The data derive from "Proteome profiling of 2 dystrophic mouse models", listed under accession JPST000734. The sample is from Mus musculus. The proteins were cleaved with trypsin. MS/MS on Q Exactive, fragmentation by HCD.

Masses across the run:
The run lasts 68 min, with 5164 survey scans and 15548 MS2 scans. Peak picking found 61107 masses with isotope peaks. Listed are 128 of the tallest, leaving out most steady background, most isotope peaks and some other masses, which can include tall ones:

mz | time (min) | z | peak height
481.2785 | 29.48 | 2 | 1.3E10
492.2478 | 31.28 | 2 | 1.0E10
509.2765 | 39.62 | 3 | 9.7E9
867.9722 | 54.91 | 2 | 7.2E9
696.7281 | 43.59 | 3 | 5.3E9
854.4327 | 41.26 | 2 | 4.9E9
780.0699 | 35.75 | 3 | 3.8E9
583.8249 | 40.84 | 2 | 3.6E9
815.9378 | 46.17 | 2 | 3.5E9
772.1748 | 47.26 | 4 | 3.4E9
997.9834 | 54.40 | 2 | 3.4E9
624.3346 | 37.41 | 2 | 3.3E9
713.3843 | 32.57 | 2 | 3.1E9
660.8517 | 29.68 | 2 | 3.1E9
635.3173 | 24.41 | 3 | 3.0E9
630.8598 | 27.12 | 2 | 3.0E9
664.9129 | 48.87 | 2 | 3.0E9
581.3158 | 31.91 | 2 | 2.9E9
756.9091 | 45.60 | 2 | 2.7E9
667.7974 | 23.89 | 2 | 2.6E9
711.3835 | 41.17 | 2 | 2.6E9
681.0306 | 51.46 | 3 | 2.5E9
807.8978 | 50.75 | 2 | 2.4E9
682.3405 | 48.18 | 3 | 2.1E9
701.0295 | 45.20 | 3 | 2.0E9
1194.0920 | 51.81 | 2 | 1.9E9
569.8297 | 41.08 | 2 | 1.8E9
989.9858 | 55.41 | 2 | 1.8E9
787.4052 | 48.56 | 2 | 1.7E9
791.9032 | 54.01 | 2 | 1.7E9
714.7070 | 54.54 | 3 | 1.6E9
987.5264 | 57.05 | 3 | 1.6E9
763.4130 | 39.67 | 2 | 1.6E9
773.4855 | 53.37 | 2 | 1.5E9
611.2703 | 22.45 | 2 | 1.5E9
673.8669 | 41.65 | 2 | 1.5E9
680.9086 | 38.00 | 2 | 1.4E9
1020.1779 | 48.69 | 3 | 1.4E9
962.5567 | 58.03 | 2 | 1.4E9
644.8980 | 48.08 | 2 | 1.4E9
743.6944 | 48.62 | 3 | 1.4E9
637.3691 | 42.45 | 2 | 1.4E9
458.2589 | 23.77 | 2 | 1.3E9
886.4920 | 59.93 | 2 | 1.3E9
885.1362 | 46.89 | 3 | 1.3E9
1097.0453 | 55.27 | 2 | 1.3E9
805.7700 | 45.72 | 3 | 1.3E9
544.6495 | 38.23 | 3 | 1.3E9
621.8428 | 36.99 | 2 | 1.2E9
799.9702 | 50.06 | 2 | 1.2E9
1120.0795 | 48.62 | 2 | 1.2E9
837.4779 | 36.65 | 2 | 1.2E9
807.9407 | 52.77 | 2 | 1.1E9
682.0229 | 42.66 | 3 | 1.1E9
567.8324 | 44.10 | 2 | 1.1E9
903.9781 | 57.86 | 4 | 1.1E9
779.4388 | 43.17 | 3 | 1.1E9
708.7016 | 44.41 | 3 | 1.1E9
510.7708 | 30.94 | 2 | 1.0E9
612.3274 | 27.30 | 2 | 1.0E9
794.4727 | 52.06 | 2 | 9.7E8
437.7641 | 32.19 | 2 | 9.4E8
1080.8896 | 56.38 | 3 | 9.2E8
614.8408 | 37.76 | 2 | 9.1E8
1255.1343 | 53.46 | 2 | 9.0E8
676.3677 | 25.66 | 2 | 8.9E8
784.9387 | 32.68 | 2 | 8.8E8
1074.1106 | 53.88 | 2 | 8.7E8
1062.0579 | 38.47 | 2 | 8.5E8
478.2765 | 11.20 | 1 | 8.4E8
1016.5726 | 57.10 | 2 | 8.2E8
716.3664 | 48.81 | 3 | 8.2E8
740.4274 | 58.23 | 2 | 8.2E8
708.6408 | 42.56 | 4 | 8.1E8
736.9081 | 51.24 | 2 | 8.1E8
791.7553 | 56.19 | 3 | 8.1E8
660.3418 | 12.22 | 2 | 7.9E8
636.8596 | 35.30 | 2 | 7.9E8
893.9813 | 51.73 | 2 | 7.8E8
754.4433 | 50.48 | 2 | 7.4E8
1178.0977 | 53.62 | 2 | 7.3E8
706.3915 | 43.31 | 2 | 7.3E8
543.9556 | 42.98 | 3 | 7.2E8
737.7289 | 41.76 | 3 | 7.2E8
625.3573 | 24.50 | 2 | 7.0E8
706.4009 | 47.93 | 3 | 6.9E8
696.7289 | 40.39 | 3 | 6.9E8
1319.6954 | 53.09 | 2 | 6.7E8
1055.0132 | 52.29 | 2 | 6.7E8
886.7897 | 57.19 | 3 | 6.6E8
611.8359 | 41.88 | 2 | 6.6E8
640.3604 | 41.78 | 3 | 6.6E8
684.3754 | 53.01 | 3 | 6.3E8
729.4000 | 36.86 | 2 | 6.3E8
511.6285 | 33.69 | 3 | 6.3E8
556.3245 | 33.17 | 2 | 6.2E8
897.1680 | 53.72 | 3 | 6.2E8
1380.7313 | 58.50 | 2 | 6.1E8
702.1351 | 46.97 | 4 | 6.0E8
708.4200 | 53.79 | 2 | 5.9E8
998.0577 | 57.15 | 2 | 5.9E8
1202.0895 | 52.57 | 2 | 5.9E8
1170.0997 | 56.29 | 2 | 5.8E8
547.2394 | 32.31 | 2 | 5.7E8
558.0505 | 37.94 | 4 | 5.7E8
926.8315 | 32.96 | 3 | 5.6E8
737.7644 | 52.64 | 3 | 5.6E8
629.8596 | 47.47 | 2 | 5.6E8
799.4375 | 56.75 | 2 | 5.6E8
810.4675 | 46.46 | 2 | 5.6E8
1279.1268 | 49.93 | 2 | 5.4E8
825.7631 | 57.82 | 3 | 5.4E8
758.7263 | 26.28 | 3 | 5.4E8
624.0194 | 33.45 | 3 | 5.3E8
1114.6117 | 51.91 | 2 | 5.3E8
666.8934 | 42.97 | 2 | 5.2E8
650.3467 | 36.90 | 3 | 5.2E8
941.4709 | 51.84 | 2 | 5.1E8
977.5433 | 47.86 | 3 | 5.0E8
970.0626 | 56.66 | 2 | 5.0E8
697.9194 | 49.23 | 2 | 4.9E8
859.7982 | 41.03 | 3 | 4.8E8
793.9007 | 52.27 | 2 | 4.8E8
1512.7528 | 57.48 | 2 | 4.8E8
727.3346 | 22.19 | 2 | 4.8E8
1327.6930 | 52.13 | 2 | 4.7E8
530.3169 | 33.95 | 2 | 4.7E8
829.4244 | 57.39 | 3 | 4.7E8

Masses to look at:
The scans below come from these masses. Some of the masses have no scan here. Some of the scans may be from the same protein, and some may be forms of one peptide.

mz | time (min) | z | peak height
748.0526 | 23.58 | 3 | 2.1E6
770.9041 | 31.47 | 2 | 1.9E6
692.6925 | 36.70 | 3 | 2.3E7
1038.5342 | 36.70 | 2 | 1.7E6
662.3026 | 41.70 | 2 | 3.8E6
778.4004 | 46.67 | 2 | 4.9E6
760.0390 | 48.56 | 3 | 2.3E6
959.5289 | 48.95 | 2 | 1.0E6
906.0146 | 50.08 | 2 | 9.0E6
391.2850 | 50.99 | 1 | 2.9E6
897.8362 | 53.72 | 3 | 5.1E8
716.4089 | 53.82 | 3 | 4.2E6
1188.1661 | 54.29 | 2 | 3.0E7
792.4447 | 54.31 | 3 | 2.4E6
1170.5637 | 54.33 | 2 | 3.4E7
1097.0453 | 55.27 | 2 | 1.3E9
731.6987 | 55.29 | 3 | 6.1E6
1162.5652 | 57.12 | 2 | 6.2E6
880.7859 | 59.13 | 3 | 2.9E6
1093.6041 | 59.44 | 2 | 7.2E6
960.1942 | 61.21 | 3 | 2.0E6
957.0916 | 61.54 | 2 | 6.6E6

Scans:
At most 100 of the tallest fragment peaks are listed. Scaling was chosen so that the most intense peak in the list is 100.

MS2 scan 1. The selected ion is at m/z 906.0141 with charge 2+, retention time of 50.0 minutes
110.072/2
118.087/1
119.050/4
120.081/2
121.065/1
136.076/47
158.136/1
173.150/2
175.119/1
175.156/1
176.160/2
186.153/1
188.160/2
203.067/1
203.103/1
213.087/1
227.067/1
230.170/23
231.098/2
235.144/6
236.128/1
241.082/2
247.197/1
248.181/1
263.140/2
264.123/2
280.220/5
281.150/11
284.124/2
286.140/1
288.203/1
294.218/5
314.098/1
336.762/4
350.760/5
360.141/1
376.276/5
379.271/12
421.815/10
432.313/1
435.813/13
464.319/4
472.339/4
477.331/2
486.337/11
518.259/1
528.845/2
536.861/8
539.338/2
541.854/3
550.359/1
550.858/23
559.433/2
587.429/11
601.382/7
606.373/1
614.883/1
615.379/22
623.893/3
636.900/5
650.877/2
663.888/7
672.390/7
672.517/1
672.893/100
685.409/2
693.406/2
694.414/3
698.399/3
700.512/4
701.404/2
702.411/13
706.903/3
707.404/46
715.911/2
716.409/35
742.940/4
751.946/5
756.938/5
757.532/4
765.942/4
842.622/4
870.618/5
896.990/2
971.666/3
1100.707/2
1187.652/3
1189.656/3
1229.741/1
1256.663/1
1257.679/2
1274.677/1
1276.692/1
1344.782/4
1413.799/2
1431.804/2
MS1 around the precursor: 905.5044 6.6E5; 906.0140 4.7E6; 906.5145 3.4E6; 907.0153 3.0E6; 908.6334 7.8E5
Candidate peptides: {"[+229.1629]-K[+229.1629]LGLTEEDSVYV": 0.99}
Marked peaks:
mz,ion
672.89,b8 2+
136.08,imm(Y)
707.40,b9-H2O 2+
716.41,b9 2+
550.86,b6 2+
230.17,whole tag
615.38,b7 2+
587.43,b1
281.15,y2
663.89,b8-H2O 2+
870.62,b4
756.94,b10-H2O 2+
757.53,b3
700.51,b2
1344.78,b8
765.94,b10 2+
842.62,a4
541.85,b6-H2O 2+
971.67,b5
231.10,internal-TE
1431.80,b9
1100.71,b6
263.14,y2-H2O
1413.80,b9-H2O
559.43,a1
672.52,a2
203.10,internal-TE-CO
1229.74,b7
118.09,y1
606.37,b7-H2O 2+
360.14,internal-TEE
203.07,internal-DS
213.09,internal-TE-H2O

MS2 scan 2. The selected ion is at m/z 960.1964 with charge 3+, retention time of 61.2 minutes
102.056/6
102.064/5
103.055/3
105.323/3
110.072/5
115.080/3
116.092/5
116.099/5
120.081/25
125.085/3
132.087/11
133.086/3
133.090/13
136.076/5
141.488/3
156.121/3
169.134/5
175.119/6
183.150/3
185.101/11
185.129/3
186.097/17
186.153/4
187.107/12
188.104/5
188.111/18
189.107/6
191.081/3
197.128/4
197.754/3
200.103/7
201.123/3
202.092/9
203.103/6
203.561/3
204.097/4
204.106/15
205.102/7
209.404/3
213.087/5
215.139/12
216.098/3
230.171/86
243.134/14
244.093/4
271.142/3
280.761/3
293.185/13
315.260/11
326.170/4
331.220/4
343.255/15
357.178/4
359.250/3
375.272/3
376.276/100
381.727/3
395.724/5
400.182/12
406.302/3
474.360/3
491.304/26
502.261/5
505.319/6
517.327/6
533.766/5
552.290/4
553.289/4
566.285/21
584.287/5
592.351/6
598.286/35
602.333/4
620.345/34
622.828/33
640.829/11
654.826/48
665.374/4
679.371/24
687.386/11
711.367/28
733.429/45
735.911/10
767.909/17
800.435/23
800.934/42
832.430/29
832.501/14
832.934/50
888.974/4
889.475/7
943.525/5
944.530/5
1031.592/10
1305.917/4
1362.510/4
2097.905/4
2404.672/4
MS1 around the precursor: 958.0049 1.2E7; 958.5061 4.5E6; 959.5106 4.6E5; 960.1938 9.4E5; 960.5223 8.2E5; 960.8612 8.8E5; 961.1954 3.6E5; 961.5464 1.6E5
Candidate peptides: {"[+229.1629]-RQFEM[+15.9949]EELILELAAQVLEDK[+229.1629]": 0.99}
Marked peaks:
mz,ion
376.28,y1
230.17,whole tag
832.93,b11 2+ iso1
654.83,b8 2+
733.43,y4
598.29,b7 2+
620.35,y3
832.43,b11 2+
711.37,b9 2+
491.30,y2
120.08,imm(F)
767.91,b10 2+
832.50,y5
1031.59,y7
889.48,b12 2+ iso1
102.06,imm(E)
395.72,b4 2+
944.53,y6-NH3 iso1
943.53,y6-NH3
533.77,b6 2+
602.33,y3-H2O
888.97,b12 2+
271.14,internal-AAQ
359.25,y1-NH3

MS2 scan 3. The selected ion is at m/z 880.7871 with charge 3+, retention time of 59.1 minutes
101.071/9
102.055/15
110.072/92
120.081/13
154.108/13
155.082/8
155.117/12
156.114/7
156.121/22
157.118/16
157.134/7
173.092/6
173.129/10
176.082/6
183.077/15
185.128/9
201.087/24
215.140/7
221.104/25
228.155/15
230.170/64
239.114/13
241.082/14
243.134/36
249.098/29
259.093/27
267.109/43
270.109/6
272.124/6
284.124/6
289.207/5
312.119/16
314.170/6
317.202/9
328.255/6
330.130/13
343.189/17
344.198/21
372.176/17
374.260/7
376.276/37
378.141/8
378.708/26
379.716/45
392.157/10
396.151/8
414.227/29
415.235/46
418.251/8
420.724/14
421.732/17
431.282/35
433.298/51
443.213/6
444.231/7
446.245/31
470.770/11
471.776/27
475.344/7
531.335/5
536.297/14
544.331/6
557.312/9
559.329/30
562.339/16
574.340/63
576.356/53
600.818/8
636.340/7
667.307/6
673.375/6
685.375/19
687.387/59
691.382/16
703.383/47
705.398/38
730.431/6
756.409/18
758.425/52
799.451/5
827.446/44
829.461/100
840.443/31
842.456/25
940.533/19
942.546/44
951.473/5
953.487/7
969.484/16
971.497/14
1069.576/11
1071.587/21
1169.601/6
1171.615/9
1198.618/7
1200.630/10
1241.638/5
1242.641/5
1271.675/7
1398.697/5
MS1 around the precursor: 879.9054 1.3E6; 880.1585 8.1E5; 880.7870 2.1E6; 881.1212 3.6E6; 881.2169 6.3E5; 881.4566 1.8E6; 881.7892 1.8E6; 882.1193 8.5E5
Candidate peptides: {"[+229.1629]-SDLQAALEEVEGSLEHEES[-18.0106]K[+229.1629]": 0.25, "[+229.1629]-SDLQAALEEVEGSLEHEE[-18.0106]SK[+229.1629]": 0.15, "something unlisted": 0.60}
The fragments leave the site open.
Marked peaks, taking the likeliest candidate:
mz,ion
110.07,imm(H)
230.17,whole tag
574.34,y3
703.38,y4
376.28,y1
840.44,y5
685.38,y4-H2O
343.19,y4-H2O 2+
372.18,internal-LEE
969.48,y6
102.06,imm(E)
420.72,y5 2+
317.20,b1
101.07,imm(Q)
557.31,y3-NH3
378.14,internal-EHE-H2O
396.15,internal-EHE
673.38,b4
443.21,internal-ALEE
314.17,internal-ALE
1169.60,y8
951.47,y6-H2O
289.21,a1

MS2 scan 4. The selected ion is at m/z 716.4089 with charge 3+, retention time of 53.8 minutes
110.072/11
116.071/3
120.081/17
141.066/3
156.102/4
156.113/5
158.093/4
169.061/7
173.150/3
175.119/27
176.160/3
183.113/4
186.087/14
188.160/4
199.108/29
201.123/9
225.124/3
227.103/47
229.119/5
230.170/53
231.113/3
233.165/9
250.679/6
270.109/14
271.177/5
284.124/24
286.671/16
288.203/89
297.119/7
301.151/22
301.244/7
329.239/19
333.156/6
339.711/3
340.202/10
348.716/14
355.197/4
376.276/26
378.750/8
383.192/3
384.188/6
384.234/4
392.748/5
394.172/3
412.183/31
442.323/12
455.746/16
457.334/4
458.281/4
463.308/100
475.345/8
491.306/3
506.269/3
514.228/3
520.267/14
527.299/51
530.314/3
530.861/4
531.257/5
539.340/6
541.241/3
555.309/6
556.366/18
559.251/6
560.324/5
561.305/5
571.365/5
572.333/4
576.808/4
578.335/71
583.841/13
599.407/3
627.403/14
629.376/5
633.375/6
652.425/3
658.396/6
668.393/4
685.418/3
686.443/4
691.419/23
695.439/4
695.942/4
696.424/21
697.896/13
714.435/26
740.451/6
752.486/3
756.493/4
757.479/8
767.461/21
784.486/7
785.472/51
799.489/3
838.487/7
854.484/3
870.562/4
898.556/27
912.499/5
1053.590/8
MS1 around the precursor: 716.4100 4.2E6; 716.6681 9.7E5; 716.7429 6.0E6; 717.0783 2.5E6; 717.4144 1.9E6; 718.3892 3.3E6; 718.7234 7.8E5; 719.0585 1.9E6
Candidate peptides: {"[+229.1629]-VLNASAIPEGQFIDSK[+229.1629]": 0.99}
Marked peaks:
mz,ion
463.31,y2
578.34,y3
230.17,whole tag
785.47,b6
412.18,internal-PEGQ
898.56,b7
376.28,y1
714.44,b5
284.12,internal-PEG
691.42,y4
767.46,b6-H2O
696.42,b5-H2O
329.24,b1
556.37,b3
120.08,imm(F)
627.40,b4
442.32,b2
757.48,a6
301.24,a1
838.49,y5
539.34,b3-NH3
559.25,internal-PEGQF
333.16,internal-GQF
561.31,y3-NH3
560.32,y3-H2O
870.56,a7
686.44,a5
576.81,y8 2+
599.41,a4

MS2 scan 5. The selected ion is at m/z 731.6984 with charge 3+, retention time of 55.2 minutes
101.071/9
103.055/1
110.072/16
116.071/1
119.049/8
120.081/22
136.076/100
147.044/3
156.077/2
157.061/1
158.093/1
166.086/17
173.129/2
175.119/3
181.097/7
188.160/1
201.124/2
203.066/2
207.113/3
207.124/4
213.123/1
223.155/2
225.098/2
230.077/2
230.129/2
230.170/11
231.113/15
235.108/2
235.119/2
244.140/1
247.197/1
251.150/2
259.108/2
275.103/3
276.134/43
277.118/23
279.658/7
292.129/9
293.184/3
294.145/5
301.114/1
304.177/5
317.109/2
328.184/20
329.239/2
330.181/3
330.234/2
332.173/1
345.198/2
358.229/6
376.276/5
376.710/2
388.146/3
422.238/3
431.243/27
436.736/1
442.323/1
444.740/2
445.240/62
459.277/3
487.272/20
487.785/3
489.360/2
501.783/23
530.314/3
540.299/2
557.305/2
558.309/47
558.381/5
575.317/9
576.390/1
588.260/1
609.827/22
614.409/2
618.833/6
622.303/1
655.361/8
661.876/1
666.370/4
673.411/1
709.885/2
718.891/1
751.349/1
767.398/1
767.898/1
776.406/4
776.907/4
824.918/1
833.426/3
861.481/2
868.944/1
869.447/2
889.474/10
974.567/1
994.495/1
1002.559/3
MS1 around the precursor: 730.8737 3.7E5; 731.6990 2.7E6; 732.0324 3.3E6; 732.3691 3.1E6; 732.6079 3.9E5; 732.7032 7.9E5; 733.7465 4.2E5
Candidate peptides: {"[+229.1629]-QEAPPHIFSISDNAYQF": 0.99}
Marked peaks:
mz,ion
136.08,imm(Y)
445.24,b6 2+
558.31,b3
276.13,y2-H2O
277.12,y2-NH3
501.78,b7 2+
120.08,imm(F)
609.83,b9-H2O 2+
487.27,b2
166.09,y1
110.07,imm(H)
230.17,whole tag
889.47,b6
101.07,imm(Q)
575.32,b8 2+
292.13,internal-YQ
655.36,b4
618.83,b9 2+
358.23,b1
294.15,y2
776.91,b12 2+ iso1
207.12,internal-PH-CO
666.37,b10-H2O 2+
776.41,b12 2+
207.11,internal-FS-CO
833.43,b13 2+
1002.56,b7
459.28,a2
388.15,internal-SDNA
530.31,a3
709.89,b11-H2O 2+
540.30,b3-H2O
230.08,internal-DN
203.07,internal-SD
317.11,internal-SDN
235.11,internal-FS
861.48,a6
330.23,a1
201.12,internal-SI
235.12,internal-PH
251.15,internal-HI
223.16,internal-HI-CO
869.45,b14 2+ iso1
173.13,internal-SI-CO
332.17,internal-PPH
824.92,b13-NH3 2+
974.57,a7
767.90,b12-NH3 2+
301.11,internal-DNA
868.94,b14 2+
718.89,b11 2+
767.40,b12-H2O 2+

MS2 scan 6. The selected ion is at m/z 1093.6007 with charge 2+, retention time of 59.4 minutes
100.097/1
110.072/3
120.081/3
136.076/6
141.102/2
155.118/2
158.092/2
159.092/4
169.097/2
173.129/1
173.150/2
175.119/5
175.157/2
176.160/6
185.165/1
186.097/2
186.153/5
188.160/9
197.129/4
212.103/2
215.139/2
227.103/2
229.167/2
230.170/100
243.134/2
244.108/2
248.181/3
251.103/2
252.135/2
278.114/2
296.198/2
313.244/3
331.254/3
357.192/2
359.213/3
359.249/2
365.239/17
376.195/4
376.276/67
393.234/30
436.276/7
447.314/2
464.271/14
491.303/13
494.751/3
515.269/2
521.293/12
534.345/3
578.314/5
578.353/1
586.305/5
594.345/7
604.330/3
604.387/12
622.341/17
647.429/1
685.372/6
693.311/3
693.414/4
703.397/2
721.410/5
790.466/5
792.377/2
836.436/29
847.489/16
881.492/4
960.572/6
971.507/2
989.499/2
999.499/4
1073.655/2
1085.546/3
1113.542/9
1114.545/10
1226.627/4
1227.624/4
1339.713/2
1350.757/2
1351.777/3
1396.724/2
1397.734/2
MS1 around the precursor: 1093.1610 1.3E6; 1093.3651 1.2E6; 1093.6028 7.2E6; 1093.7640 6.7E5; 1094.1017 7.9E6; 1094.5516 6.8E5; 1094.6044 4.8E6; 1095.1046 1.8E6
Candidate peptides: {"[+229.1629]-YAGTVDYNIIGWLDK[+229.1629]": 0.99}
Marked peaks:
mz,ion
230.17,whole tag
376.28,y1
393.23,b1
836.44,b6
365.24,a1
622.34,b4
847.49,y5
464.27,b2
491.30,y2
521.29,b3
604.39,y3
1114.55,b8 iso1
1113.54,b8
594.35,a4
436.28,a2
136.08,imm(Y)
960.57,y6
721.41,b5
790.47,y4
1227.62,b9 iso1
1226.63,b9
159.09,imm(W)
693.41,a5
999.50,b7
604.33,b4-H2O
1085.55,a8
703.40,b5-H2O
1339.71,b10
1397.73,b11 iso1
278.11,internal-YN
244.11,internal-GW
359.25,y1-NH3
1073.66,y7
1350.76,y9
971.51,a7
357.19,internal-IGW
1396.72,b11

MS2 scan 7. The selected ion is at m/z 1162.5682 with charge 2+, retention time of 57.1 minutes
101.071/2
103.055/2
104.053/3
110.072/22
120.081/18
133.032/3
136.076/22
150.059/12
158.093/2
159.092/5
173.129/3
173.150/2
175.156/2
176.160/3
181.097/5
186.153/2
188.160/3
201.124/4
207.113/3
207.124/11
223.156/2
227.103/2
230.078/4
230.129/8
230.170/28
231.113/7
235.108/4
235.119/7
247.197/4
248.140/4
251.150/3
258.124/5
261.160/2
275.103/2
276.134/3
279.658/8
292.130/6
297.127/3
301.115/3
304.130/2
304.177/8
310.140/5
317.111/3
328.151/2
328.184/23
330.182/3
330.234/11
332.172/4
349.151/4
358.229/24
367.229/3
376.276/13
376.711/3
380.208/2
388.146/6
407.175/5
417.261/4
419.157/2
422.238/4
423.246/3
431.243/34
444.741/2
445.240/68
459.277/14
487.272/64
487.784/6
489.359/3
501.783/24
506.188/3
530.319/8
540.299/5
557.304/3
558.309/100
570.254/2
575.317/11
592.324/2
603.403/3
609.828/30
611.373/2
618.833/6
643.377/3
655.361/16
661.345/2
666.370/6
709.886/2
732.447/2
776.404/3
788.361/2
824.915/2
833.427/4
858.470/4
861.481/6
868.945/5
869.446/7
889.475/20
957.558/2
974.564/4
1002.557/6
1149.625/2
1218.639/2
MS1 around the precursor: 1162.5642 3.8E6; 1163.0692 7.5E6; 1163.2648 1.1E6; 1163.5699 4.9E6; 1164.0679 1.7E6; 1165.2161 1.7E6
Relative to scan 5, this peptide measures about 131.05 Da heavier. Shared peaks include scan 5's b3, b4, b6, b7, b9 2+, b12 2+, b13 2+ and b14 2+. Moved by the same mass: scan 5's y1 to 297.13 (y2 here).
Candidate peptides: {"[+229.1629]-QEAPPHIFSISDNAYQFM": 0.99}
Marked peaks:
mz,ion
558.31,b3
487.27,b2
609.83,b9-H2O 2+
230.17,whole tag
358.23,b1
110.07,imm(H)
136.08,imm(Y)
889.48,b6
120.08,imm(F)
655.36,b4
459.28,a2
150.06,y1
330.23,a1
207.12,internal-PH-CO
530.32,a3
869.45,b14 2+ iso1
235.12,internal-PH
861.48,a6
292.13,internal-YQ
1002.56,b7
666.37,b10-H2O 2+
388.15,internal-SDNA
618.83,b9 2+
407.18,y3-H2O
868.95,b14 2+
540.30,b3-H2O
833.43,b13 2+
248.14,internal-QF-CO
235.11,internal-FS
332.17,internal-PPH
230.08,internal-DN
974.56,a7
201.12,internal-SI
349.15,internal-NAY
297.13,y2
776.40,b12 2+
207.11,internal-FS-CO
301.12,internal-DNA
317.11,internal-SDN
276.13,internal-QF
173.13,internal-SI-CO
251.15,internal-HI
104.05,imm(M)
1149.63,b8
592.32,internal-PPHIF
824.92,b13-NH3 2+
261.16,internal-IF
101.07,imm(Q)
223.16,internal-HI-CO
709.89,b11-H2O 2+
1218.64,b9-H2O

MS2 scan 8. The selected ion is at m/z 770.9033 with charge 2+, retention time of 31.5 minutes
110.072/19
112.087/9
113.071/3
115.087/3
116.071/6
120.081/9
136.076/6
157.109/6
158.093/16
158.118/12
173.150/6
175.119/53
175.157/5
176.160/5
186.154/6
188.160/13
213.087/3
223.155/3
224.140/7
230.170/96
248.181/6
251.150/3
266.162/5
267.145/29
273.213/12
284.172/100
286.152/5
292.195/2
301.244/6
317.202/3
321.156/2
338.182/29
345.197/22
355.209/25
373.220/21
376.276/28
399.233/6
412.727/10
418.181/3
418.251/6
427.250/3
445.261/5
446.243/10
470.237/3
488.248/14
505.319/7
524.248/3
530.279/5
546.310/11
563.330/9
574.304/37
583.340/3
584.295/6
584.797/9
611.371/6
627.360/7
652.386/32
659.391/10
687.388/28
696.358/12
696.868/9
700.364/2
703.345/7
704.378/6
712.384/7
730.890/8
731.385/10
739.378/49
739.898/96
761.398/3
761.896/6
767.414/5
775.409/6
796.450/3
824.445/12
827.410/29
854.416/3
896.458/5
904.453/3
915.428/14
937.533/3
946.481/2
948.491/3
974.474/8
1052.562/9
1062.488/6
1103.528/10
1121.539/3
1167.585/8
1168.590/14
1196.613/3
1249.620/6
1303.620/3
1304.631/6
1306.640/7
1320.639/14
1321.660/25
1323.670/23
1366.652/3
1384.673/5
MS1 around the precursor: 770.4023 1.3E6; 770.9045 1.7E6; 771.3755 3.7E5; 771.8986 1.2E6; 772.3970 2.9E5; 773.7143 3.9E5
Candidate peptides: none found

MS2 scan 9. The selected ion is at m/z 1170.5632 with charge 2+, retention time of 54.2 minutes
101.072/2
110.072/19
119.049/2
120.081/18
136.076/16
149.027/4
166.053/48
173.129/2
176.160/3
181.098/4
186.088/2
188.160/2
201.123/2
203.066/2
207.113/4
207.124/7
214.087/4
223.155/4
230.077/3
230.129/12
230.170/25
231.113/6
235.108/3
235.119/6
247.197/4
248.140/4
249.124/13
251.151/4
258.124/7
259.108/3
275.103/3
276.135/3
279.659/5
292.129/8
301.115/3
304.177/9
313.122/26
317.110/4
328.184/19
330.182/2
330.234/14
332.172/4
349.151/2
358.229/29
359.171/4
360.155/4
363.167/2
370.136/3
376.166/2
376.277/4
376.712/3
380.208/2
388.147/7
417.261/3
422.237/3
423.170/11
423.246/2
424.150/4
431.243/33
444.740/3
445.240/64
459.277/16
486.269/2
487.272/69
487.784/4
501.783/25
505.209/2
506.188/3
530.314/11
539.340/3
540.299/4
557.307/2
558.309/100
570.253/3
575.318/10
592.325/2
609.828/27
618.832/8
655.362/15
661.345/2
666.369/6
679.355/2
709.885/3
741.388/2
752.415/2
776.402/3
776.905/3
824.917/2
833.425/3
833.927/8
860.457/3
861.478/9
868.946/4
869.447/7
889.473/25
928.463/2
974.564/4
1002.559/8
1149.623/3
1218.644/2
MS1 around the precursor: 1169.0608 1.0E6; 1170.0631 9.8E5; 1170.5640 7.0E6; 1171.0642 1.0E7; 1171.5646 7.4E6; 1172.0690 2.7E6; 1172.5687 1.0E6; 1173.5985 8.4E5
Against scan 7, this peptide measures about 15.99 Da heavier. Recurring here: scan 7's b4, b6, b7, b8, b9 2+, b12 2+, b13 2+ and b14 2+. Moved by the same mass: scan 7's y1 to 166.05, y2 to 313.12.
Candidate peptides: {"[+229.1629]-QEAPPHIFSISDNAYQFM[+15.9949]": 0.99}
Marked peaks:
mz,ion
558.31,b3
487.27,b2
166.05,y1
358.23,b1
609.83,b9-H2O 2+
313.12,y2
230.17,whole tag
889.47,b6
110.07,imm(H)
120.08,imm(F)
459.28,a2
136.08,imm(Y)
655.36,b4
330.23,a1
249.12,y2-CH4SO
423.17,y3-H2O
530.31,a3
861.48,a6
292.13,internal-YQ
1002.56,b7
618.83,b9 2+
388.15,internal-SDNA
207.12,internal-PH-CO
869.45,b14 2+ iso1
235.12,internal-PH
666.37,b10-H2O 2+
868.95,b14 2+
251.15,internal-HI
207.11,internal-FS-CO
332.17,internal-PPH
248.14,internal-QF-CO
974.56,a7
424.15,y3-NH3
223.16,internal-HI-CO
317.11,internal-SDN
540.30,b3-H2O
776.91,b12 2+ iso1
833.43,b13 2+
230.08,internal-DN
776.40,b12 2+
276.14,internal-QF
235.11,internal-FS
301.12,internal-DNA
1149.62,b8
709.89,b11-H2O 2+
173.13,internal-SI-CO
201.12,internal-SI
592.33,internal-PPHIF
349.15,internal-NAY
824.92,b13-NH3 2+
363.17,internal-AYQ
752.42,b5
101.07,imm(Q)
186.09,internal-NA
679.36,internal-PPHIFS
1218.64,b9-H2O
203.07,internal-SD

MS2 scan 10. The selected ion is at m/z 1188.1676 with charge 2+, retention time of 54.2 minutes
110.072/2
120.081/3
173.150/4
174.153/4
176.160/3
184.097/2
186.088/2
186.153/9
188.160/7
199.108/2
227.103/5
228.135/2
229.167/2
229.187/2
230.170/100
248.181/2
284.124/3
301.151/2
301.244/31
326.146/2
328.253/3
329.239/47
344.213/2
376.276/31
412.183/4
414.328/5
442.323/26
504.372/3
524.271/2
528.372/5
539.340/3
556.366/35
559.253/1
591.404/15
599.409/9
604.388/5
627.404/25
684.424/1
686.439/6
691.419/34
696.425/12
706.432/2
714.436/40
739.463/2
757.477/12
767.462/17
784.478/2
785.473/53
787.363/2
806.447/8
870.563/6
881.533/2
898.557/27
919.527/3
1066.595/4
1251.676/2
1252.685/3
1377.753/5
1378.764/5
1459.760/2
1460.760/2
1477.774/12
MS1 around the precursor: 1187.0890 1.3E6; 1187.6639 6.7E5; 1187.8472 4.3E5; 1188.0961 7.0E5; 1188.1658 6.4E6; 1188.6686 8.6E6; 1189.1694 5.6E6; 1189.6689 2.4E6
Relative to scan 4, the neutral mass is about 228.12 Da heavier. Recurring here: scan 4's b1, b2, b3, b4, b5, b6, b7 and y1. Shifted by that mass: scan 4's y2 to 691.42 (y3 here), y3 to 806.45 (y4 here), y4 to 919.53 (y5 here), y5 to 1066.60 (y6 here).
Candidate peptides: {"[+229.1629]-VLNASAIPEGQFIDSK[+100.0160]K[+229.1629]": 0.90}
Marked peaks:
mz,ion
230.17,whole tag
785.47,b6
329.24,b1
714.44,b5
556.37,b3
691.42,y3
301.24,a1
376.28,y1
898.56,b7
442.32,b2
627.40,b4
767.46,b6-H2O
1477.77,y10
696.43,b5-H2O
757.48,a6
599.41,a4
806.45,y4
686.44,a5
870.56,a7
604.39,y2
414.33,a2
528.37,a3
227.10,internal-PE
412.18,internal-PEGQ
1066.60,y6
919.53,y5
1252.69,y8 iso1
284.12,internal-PEG
539.34,b3-NH3
120.08,imm(F)
199.11,internal-PE-CO
1251.68,y8
1460.76,y10-NH3
1459.76,y10-H2O
186.09,internal-NA
881.53,b7-NH3
228.14,internal-LN
559.25,internal-PEGQF

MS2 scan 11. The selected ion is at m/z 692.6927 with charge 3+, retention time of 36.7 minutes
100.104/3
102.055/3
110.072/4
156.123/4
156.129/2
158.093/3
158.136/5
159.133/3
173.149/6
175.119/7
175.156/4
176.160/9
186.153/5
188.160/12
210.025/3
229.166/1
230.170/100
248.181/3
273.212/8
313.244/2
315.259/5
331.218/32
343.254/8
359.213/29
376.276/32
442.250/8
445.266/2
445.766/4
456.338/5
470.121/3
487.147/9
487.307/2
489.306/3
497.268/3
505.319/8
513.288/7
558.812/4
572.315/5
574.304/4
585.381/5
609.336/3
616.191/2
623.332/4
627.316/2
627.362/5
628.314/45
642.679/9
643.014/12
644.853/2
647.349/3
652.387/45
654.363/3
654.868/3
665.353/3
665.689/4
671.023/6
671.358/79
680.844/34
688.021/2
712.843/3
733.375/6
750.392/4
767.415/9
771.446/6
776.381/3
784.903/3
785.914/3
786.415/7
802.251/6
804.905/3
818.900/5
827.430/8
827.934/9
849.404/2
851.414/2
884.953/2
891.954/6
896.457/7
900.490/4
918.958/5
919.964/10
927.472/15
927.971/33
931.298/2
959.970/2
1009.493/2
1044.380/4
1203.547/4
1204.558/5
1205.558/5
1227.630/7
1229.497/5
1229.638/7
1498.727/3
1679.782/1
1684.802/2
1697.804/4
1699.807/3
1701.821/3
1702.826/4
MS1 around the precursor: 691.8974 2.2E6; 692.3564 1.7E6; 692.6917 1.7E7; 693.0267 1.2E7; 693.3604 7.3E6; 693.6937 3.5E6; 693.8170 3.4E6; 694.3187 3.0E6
Candidate peptides: {"[+229.1629]-EM[+15.9949]AN[+0.9840]MK[+229.1629]EDFEK[+229.1629]": 0.85, "[+229.1629]-EMAN[+0.9840]M[+15.9949]K[+229.1629]EDFEK[+229.1629]": 0.10}
The fragments leave the site open.
Marked peaks, taking the likeliest candidate:
mz,ion
230.17,whole tag
671.36,precursor-CH4SO 3+
652.39,y3
628.31,b4-CH4SO
331.22,a1
376.28,y1
359.21,b1
767.42,y4
505.32,y2
442.25,b2-CH4SO
896.46,y5
513.29,b3-CH4SO
733.38,internal-N[+0.9840]MK[+229.1629]E
627.36,y6 2+
750.39,y8 2+
785.91,y9 2+
102.06,imm(E)
712.84,b8 2+
487.31,y2-H2O

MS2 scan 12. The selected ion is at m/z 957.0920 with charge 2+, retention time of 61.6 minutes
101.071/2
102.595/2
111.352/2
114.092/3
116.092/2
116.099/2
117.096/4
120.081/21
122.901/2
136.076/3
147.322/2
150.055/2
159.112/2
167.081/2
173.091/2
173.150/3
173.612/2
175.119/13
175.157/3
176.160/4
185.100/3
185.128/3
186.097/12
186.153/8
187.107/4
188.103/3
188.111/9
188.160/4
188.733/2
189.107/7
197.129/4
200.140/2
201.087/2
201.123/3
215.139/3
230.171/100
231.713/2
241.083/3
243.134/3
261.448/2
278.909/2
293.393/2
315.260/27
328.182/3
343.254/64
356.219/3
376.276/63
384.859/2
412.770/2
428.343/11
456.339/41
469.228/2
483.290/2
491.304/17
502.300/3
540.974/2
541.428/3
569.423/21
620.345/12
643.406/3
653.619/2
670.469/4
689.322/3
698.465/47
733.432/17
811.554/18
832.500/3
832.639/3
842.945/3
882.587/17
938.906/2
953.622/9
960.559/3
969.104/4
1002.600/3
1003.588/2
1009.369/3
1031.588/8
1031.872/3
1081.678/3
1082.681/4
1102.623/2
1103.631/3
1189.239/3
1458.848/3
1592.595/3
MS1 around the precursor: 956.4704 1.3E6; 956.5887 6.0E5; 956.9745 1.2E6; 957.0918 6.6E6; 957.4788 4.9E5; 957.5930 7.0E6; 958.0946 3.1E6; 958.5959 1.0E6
Compared with scan 2, the neutral mass is about 965.40 Da lighter. The peaks in common include scan 2's y1, y2, y3, y4, y5 and y7.
Candidate peptides: {"[+229.1629]-LILELAAQVLEDK[+229.1629]": 0.99}
Marked peaks:
mz,ion
230.17,whole tag
343.25,b1
376.28,y1
698.47,b4
456.34,b2
315.26,a1
569.42,b3
811.55,b5
733.43,y4
882.59,b6
491.30,y2
620.35,y3
428.34,a2
953.62,b7
1031.59,y7
670.47,a4
1082.68,b8 iso1
356.22,internal-ILE
215.14,internal-LE-CO
243.13,internal-LE
1081.68,b8
832.50,y5
541.43,a3
185.13,internal-LA
960.56,y6
1102.62,y8
101.07,imm(Q)

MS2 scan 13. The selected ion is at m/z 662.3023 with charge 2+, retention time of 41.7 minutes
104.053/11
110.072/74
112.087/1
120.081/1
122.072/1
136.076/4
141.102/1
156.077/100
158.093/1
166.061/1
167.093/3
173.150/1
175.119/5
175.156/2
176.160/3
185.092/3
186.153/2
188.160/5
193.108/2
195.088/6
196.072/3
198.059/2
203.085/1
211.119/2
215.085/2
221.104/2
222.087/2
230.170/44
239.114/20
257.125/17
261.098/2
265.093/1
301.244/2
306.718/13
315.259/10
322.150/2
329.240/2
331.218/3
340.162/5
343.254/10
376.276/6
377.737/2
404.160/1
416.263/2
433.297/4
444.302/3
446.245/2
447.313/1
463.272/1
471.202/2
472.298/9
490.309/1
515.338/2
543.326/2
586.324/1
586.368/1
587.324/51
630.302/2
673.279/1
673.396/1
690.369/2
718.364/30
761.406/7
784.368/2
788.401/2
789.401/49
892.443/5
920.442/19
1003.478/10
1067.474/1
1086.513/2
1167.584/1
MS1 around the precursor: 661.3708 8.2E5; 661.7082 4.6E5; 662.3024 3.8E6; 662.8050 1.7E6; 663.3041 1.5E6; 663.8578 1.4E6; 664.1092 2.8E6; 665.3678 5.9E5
Candidate peptides: {"[+229.1629]-IEDMAMM[+15.9949]TH": 0.50, "[+229.1629]-LEDMAMM[+15.9949]TH": 0.50}
These differ only by I and L, which have the same mass.
Marked peaks, taking the likeliest candidate:
mz,ion
156.08,y1
110.07,imm(H)
587.32,b3
789.40,b5
230.17,whole tag
718.36,b4
239.11,y2-H2O
920.44,b6
257.13,y2
104.05,imm(M)
315.26,a1
1003.48,b7-CH4SO
343.25,b1
472.30,b2
761.41,a5
340.16,y3-CH4SO
892.44,a6
444.30,a2
471.20,y4-CH4SO
690.37,a4
630.30,precursor-CH4SO 2+
404.16,y3
1067.47,b7
673.28,y6-CH4SO
203.09,internal-MA

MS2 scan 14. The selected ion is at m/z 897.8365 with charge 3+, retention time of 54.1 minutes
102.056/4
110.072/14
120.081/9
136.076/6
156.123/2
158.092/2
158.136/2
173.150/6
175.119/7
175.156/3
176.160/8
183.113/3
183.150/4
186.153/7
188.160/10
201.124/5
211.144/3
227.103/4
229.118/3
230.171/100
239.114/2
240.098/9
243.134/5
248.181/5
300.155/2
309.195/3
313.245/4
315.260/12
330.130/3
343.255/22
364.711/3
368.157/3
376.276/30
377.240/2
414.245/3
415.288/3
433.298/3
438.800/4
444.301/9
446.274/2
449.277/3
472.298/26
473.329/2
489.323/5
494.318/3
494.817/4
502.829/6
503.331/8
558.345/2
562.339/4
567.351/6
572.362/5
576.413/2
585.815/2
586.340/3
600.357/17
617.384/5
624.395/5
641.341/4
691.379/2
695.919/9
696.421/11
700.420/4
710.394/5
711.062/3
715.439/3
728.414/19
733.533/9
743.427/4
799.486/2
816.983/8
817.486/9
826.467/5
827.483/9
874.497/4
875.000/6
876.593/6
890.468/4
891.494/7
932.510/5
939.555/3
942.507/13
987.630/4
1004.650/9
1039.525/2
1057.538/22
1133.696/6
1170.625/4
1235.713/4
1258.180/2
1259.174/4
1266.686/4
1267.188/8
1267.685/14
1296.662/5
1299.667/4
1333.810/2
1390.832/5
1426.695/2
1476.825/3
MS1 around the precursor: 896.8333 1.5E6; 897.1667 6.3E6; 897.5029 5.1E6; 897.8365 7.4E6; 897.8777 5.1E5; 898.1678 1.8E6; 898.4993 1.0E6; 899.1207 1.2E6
Candidate peptides: {"[+229.1629]-LEQQTDDLEGSLEQE[+14.0157]K[+229.1629]K[+229.1629]": 0.90}
Marked peaks:
mz,ion
230.17,whole tag
376.28,y1
472.30,b2
343.26,b1
728.41,b4
600.36,b3
315.26,a1
696.42,y8 2+ iso1
695.92,y8 2+
817.49,y10 2+ iso1
1004.65,y4
733.53,y2
444.30,a2
816.98,y10 2+
876.59,y3
1133.70,y5
567.35,y5 2+
502.83,y4 2+
875.00,y11 2+ iso1
572.36,a3
1390.83,y8
987.63,y4-NH3
438.80,y3 2+
494.82,y4-NH3 2+ iso1
700.42,a4
102.06,imm(E)
874.50,y11 2+
494.32,y4-NH3 2+
558.35,y5-H2O 2+
300.16,internal-LEG
1333.81,y7

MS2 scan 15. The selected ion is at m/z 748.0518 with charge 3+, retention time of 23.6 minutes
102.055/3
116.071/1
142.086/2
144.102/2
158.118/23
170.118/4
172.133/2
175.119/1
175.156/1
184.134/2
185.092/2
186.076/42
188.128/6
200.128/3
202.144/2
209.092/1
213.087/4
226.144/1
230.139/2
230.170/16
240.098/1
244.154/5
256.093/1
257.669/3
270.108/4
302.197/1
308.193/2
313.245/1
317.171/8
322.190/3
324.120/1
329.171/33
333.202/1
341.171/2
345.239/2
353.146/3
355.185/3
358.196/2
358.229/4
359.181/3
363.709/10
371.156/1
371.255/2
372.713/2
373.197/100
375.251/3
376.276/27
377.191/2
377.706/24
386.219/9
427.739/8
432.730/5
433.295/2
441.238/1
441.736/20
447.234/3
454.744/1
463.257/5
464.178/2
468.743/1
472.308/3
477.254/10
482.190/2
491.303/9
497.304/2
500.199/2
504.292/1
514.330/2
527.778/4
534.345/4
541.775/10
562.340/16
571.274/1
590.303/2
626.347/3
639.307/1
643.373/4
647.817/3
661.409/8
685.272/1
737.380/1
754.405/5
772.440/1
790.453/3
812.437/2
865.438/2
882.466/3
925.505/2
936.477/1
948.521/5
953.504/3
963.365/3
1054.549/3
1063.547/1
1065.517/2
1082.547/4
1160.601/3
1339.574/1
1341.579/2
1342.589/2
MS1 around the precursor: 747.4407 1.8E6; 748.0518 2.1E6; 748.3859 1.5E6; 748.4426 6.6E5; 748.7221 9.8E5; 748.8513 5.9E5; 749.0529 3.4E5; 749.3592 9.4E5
Candidate peptides: {"[+229.1629]-QREE[-18.0106]QAEPDGTEVADK[+229.1629]": 0.90}
Marked peaks:
mz,ion
376.28,y1
377.71,b4 2+
441.74,b5 2+
230.17,whole tag
562.34,y3
541.78,b7 2+
477.25,b6 2+
491.30,y2
661.41,y4
754.41,b4
432.73,b5-H2O 2+
948.52,y7
1082.55,b7
270.11,internal-PDG
358.23,b1
643.37,b3
1160.60,y9
626.35,b3-NH3
322.19,b3 2+
790.45,y5
882.47,b5
647.82,b9 2+
257.67,b2 2+
102.06,imm(E)
1054.55,a7
953.50,b6
500.20,internal-PDGTE
497.30,b2-NH3
514.33,b2
1065.52,b7-NH3
865.44,b5-NH3
590.30,b8 2+
925.51,a6
772.44,y5-H2O
1063.55,y8
371.16,internal-PDGT
468.74,b6-NH3 2+
936.48,b6-NH3
639.31,b9-NH3 2+
737.38,b4-NH3

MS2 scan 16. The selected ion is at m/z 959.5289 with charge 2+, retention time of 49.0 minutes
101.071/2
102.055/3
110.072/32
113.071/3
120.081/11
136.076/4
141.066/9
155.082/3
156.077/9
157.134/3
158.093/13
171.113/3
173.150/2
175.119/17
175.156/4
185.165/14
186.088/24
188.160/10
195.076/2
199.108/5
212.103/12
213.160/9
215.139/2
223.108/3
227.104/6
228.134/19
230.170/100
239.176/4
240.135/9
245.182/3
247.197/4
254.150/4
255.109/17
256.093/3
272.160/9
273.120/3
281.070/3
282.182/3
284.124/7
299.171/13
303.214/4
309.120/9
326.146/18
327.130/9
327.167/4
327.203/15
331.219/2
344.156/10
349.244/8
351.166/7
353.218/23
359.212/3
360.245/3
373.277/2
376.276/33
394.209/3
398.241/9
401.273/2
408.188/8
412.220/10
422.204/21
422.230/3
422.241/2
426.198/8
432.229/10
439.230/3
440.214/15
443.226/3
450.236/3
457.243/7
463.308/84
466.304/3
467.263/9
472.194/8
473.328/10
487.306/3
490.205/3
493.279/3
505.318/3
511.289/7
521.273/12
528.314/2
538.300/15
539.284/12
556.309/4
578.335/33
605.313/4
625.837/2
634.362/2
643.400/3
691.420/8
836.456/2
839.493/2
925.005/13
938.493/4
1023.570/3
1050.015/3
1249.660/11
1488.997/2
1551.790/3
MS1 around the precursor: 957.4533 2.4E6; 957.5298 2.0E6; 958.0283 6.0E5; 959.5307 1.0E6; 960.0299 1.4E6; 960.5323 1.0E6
Against scan 4, this peptide measures about 229.16 Da lighter. Shared peaks include that scan's y1, y2, y3 and y4. Shifted by that mass: scan 4's b2 to 213.16, b3 to 327.20, b4 to 398.24, b6 to 556.31.
Candidate peptides: {"VLNASAIPEGQFIDSK[+229.1629]": 0.99}
Marked peaks:
mz,ion
230.17,whole tag
463.31,y2
376.28,y1
578.34,y3
255.11,internal-NAS-H2O
538.30,b6-H2O
327.20,b3
185.17,a2
299.17,internal-LNA
539.28,b6-NH3
120.08,imm(F)
1249.66,y9
344.16,internal-NASA
398.24,b4
467.26,b5-H2O
272.16,internal-SAI
213.16,b2
691.42,y4
284.12,internal-PEG
254.15,internal-SAI-H2O
556.31,b6
282.18,internal-AIP
1023.57,y7
273.12,internal-NAS
102.06,imm(E)
101.07,imm(Q)
528.31,a6

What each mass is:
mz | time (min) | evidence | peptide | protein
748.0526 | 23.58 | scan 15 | [+229.1629]-QREE[-18.0106]QAEPDGTEVADK[+229.1629] | Myh4 (or a close relative)
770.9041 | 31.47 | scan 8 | unknown | -
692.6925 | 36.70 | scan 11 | [+229.1629]-EM[+15.9949]AN[+0.9840]MK[+229.1629]EDFEK[+229.1629] (site uncertain) | Myh4
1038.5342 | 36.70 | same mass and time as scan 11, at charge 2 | [+229.1629]-EM[+15.9949]AN[+0.9840]MK[+229.1629]EDFEK[+229.1629] (site uncertain) | Myh4
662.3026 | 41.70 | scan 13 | [+229.1629]-IEDMAMM[+15.9949]TH (I or L uncertain) | Myh4 (or a close relative)
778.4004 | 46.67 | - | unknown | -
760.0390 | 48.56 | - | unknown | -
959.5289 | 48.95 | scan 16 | VLNASAIPEGQFIDSK[+229.1629] | Myh4 (or a close relative)
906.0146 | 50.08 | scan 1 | [+229.1629]-K[+229.1629]LGLTEEDSVYV | Casq1
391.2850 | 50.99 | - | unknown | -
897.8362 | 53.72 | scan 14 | [+229.1629]-LEQQTDDLEGSLEQE[+14.0157]K[+229.1629]K[+229.1629] | a variant or close relative of Myh4
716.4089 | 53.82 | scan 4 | [+229.1629]-VLNASAIPEGQFIDSK[+229.1629] | Myh4 (or a close relative)
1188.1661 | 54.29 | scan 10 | [+229.1629]-VLNASAIPEGQFIDSK[+100.0160]K[+229.1629] | Myh4 (or a close relative)
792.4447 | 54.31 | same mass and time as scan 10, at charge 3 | [+229.1629]-VLNASAIPEGQFIDSK[+100.0160]K[+229.1629] | Myh4 (or a close relative)
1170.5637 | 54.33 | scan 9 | [+229.1629]-QEAPPHIFSISDNAYQFM[+15.9949] | Myh4 (or a close relative)
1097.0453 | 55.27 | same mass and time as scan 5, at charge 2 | [+229.1629]-QEAPPHIFSISDNAYQF | Myh4 (or a close relative)
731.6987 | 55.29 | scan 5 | [+229.1629]-QEAPPHIFSISDNAYQF | Myh4 (or a close relative)
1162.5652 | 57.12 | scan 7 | [+229.1629]-QEAPPHIFSISDNAYQFM | Myh4 (or a close relative)
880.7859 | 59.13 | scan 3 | [+229.1629]-SDLQAALEEVEGSLEHEES[-18.0106]K[+229.1629] (only a guess) | a variant or close relative of Myh4, if the peptide is right
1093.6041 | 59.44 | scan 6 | [+229.1629]-YAGTVDYNIIGWLDK[+229.1629] | Myh4
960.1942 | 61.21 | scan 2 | [+229.1629]-RQFEM[+15.9949]EELILELAAQVLEDK[+229.1629] | Casq1
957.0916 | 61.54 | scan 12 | [+229.1629]-LILELAAQVLEDK[+229.1629] | Casq1

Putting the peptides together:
- Scans 1, 2 and 12: 3 peptides of Calsequestrin-1 (Casq1, O09165). These scans cover residues 83-102 and 120-131 of its 405 residues.
- Scans 4, 5, 6, 7, 9, 10, 11, 13, 14, 15 and 16: 9 peptides of Myosin-4 (Myh4, Q5SX39) or of its close relatives. Scan 3 may belong here too.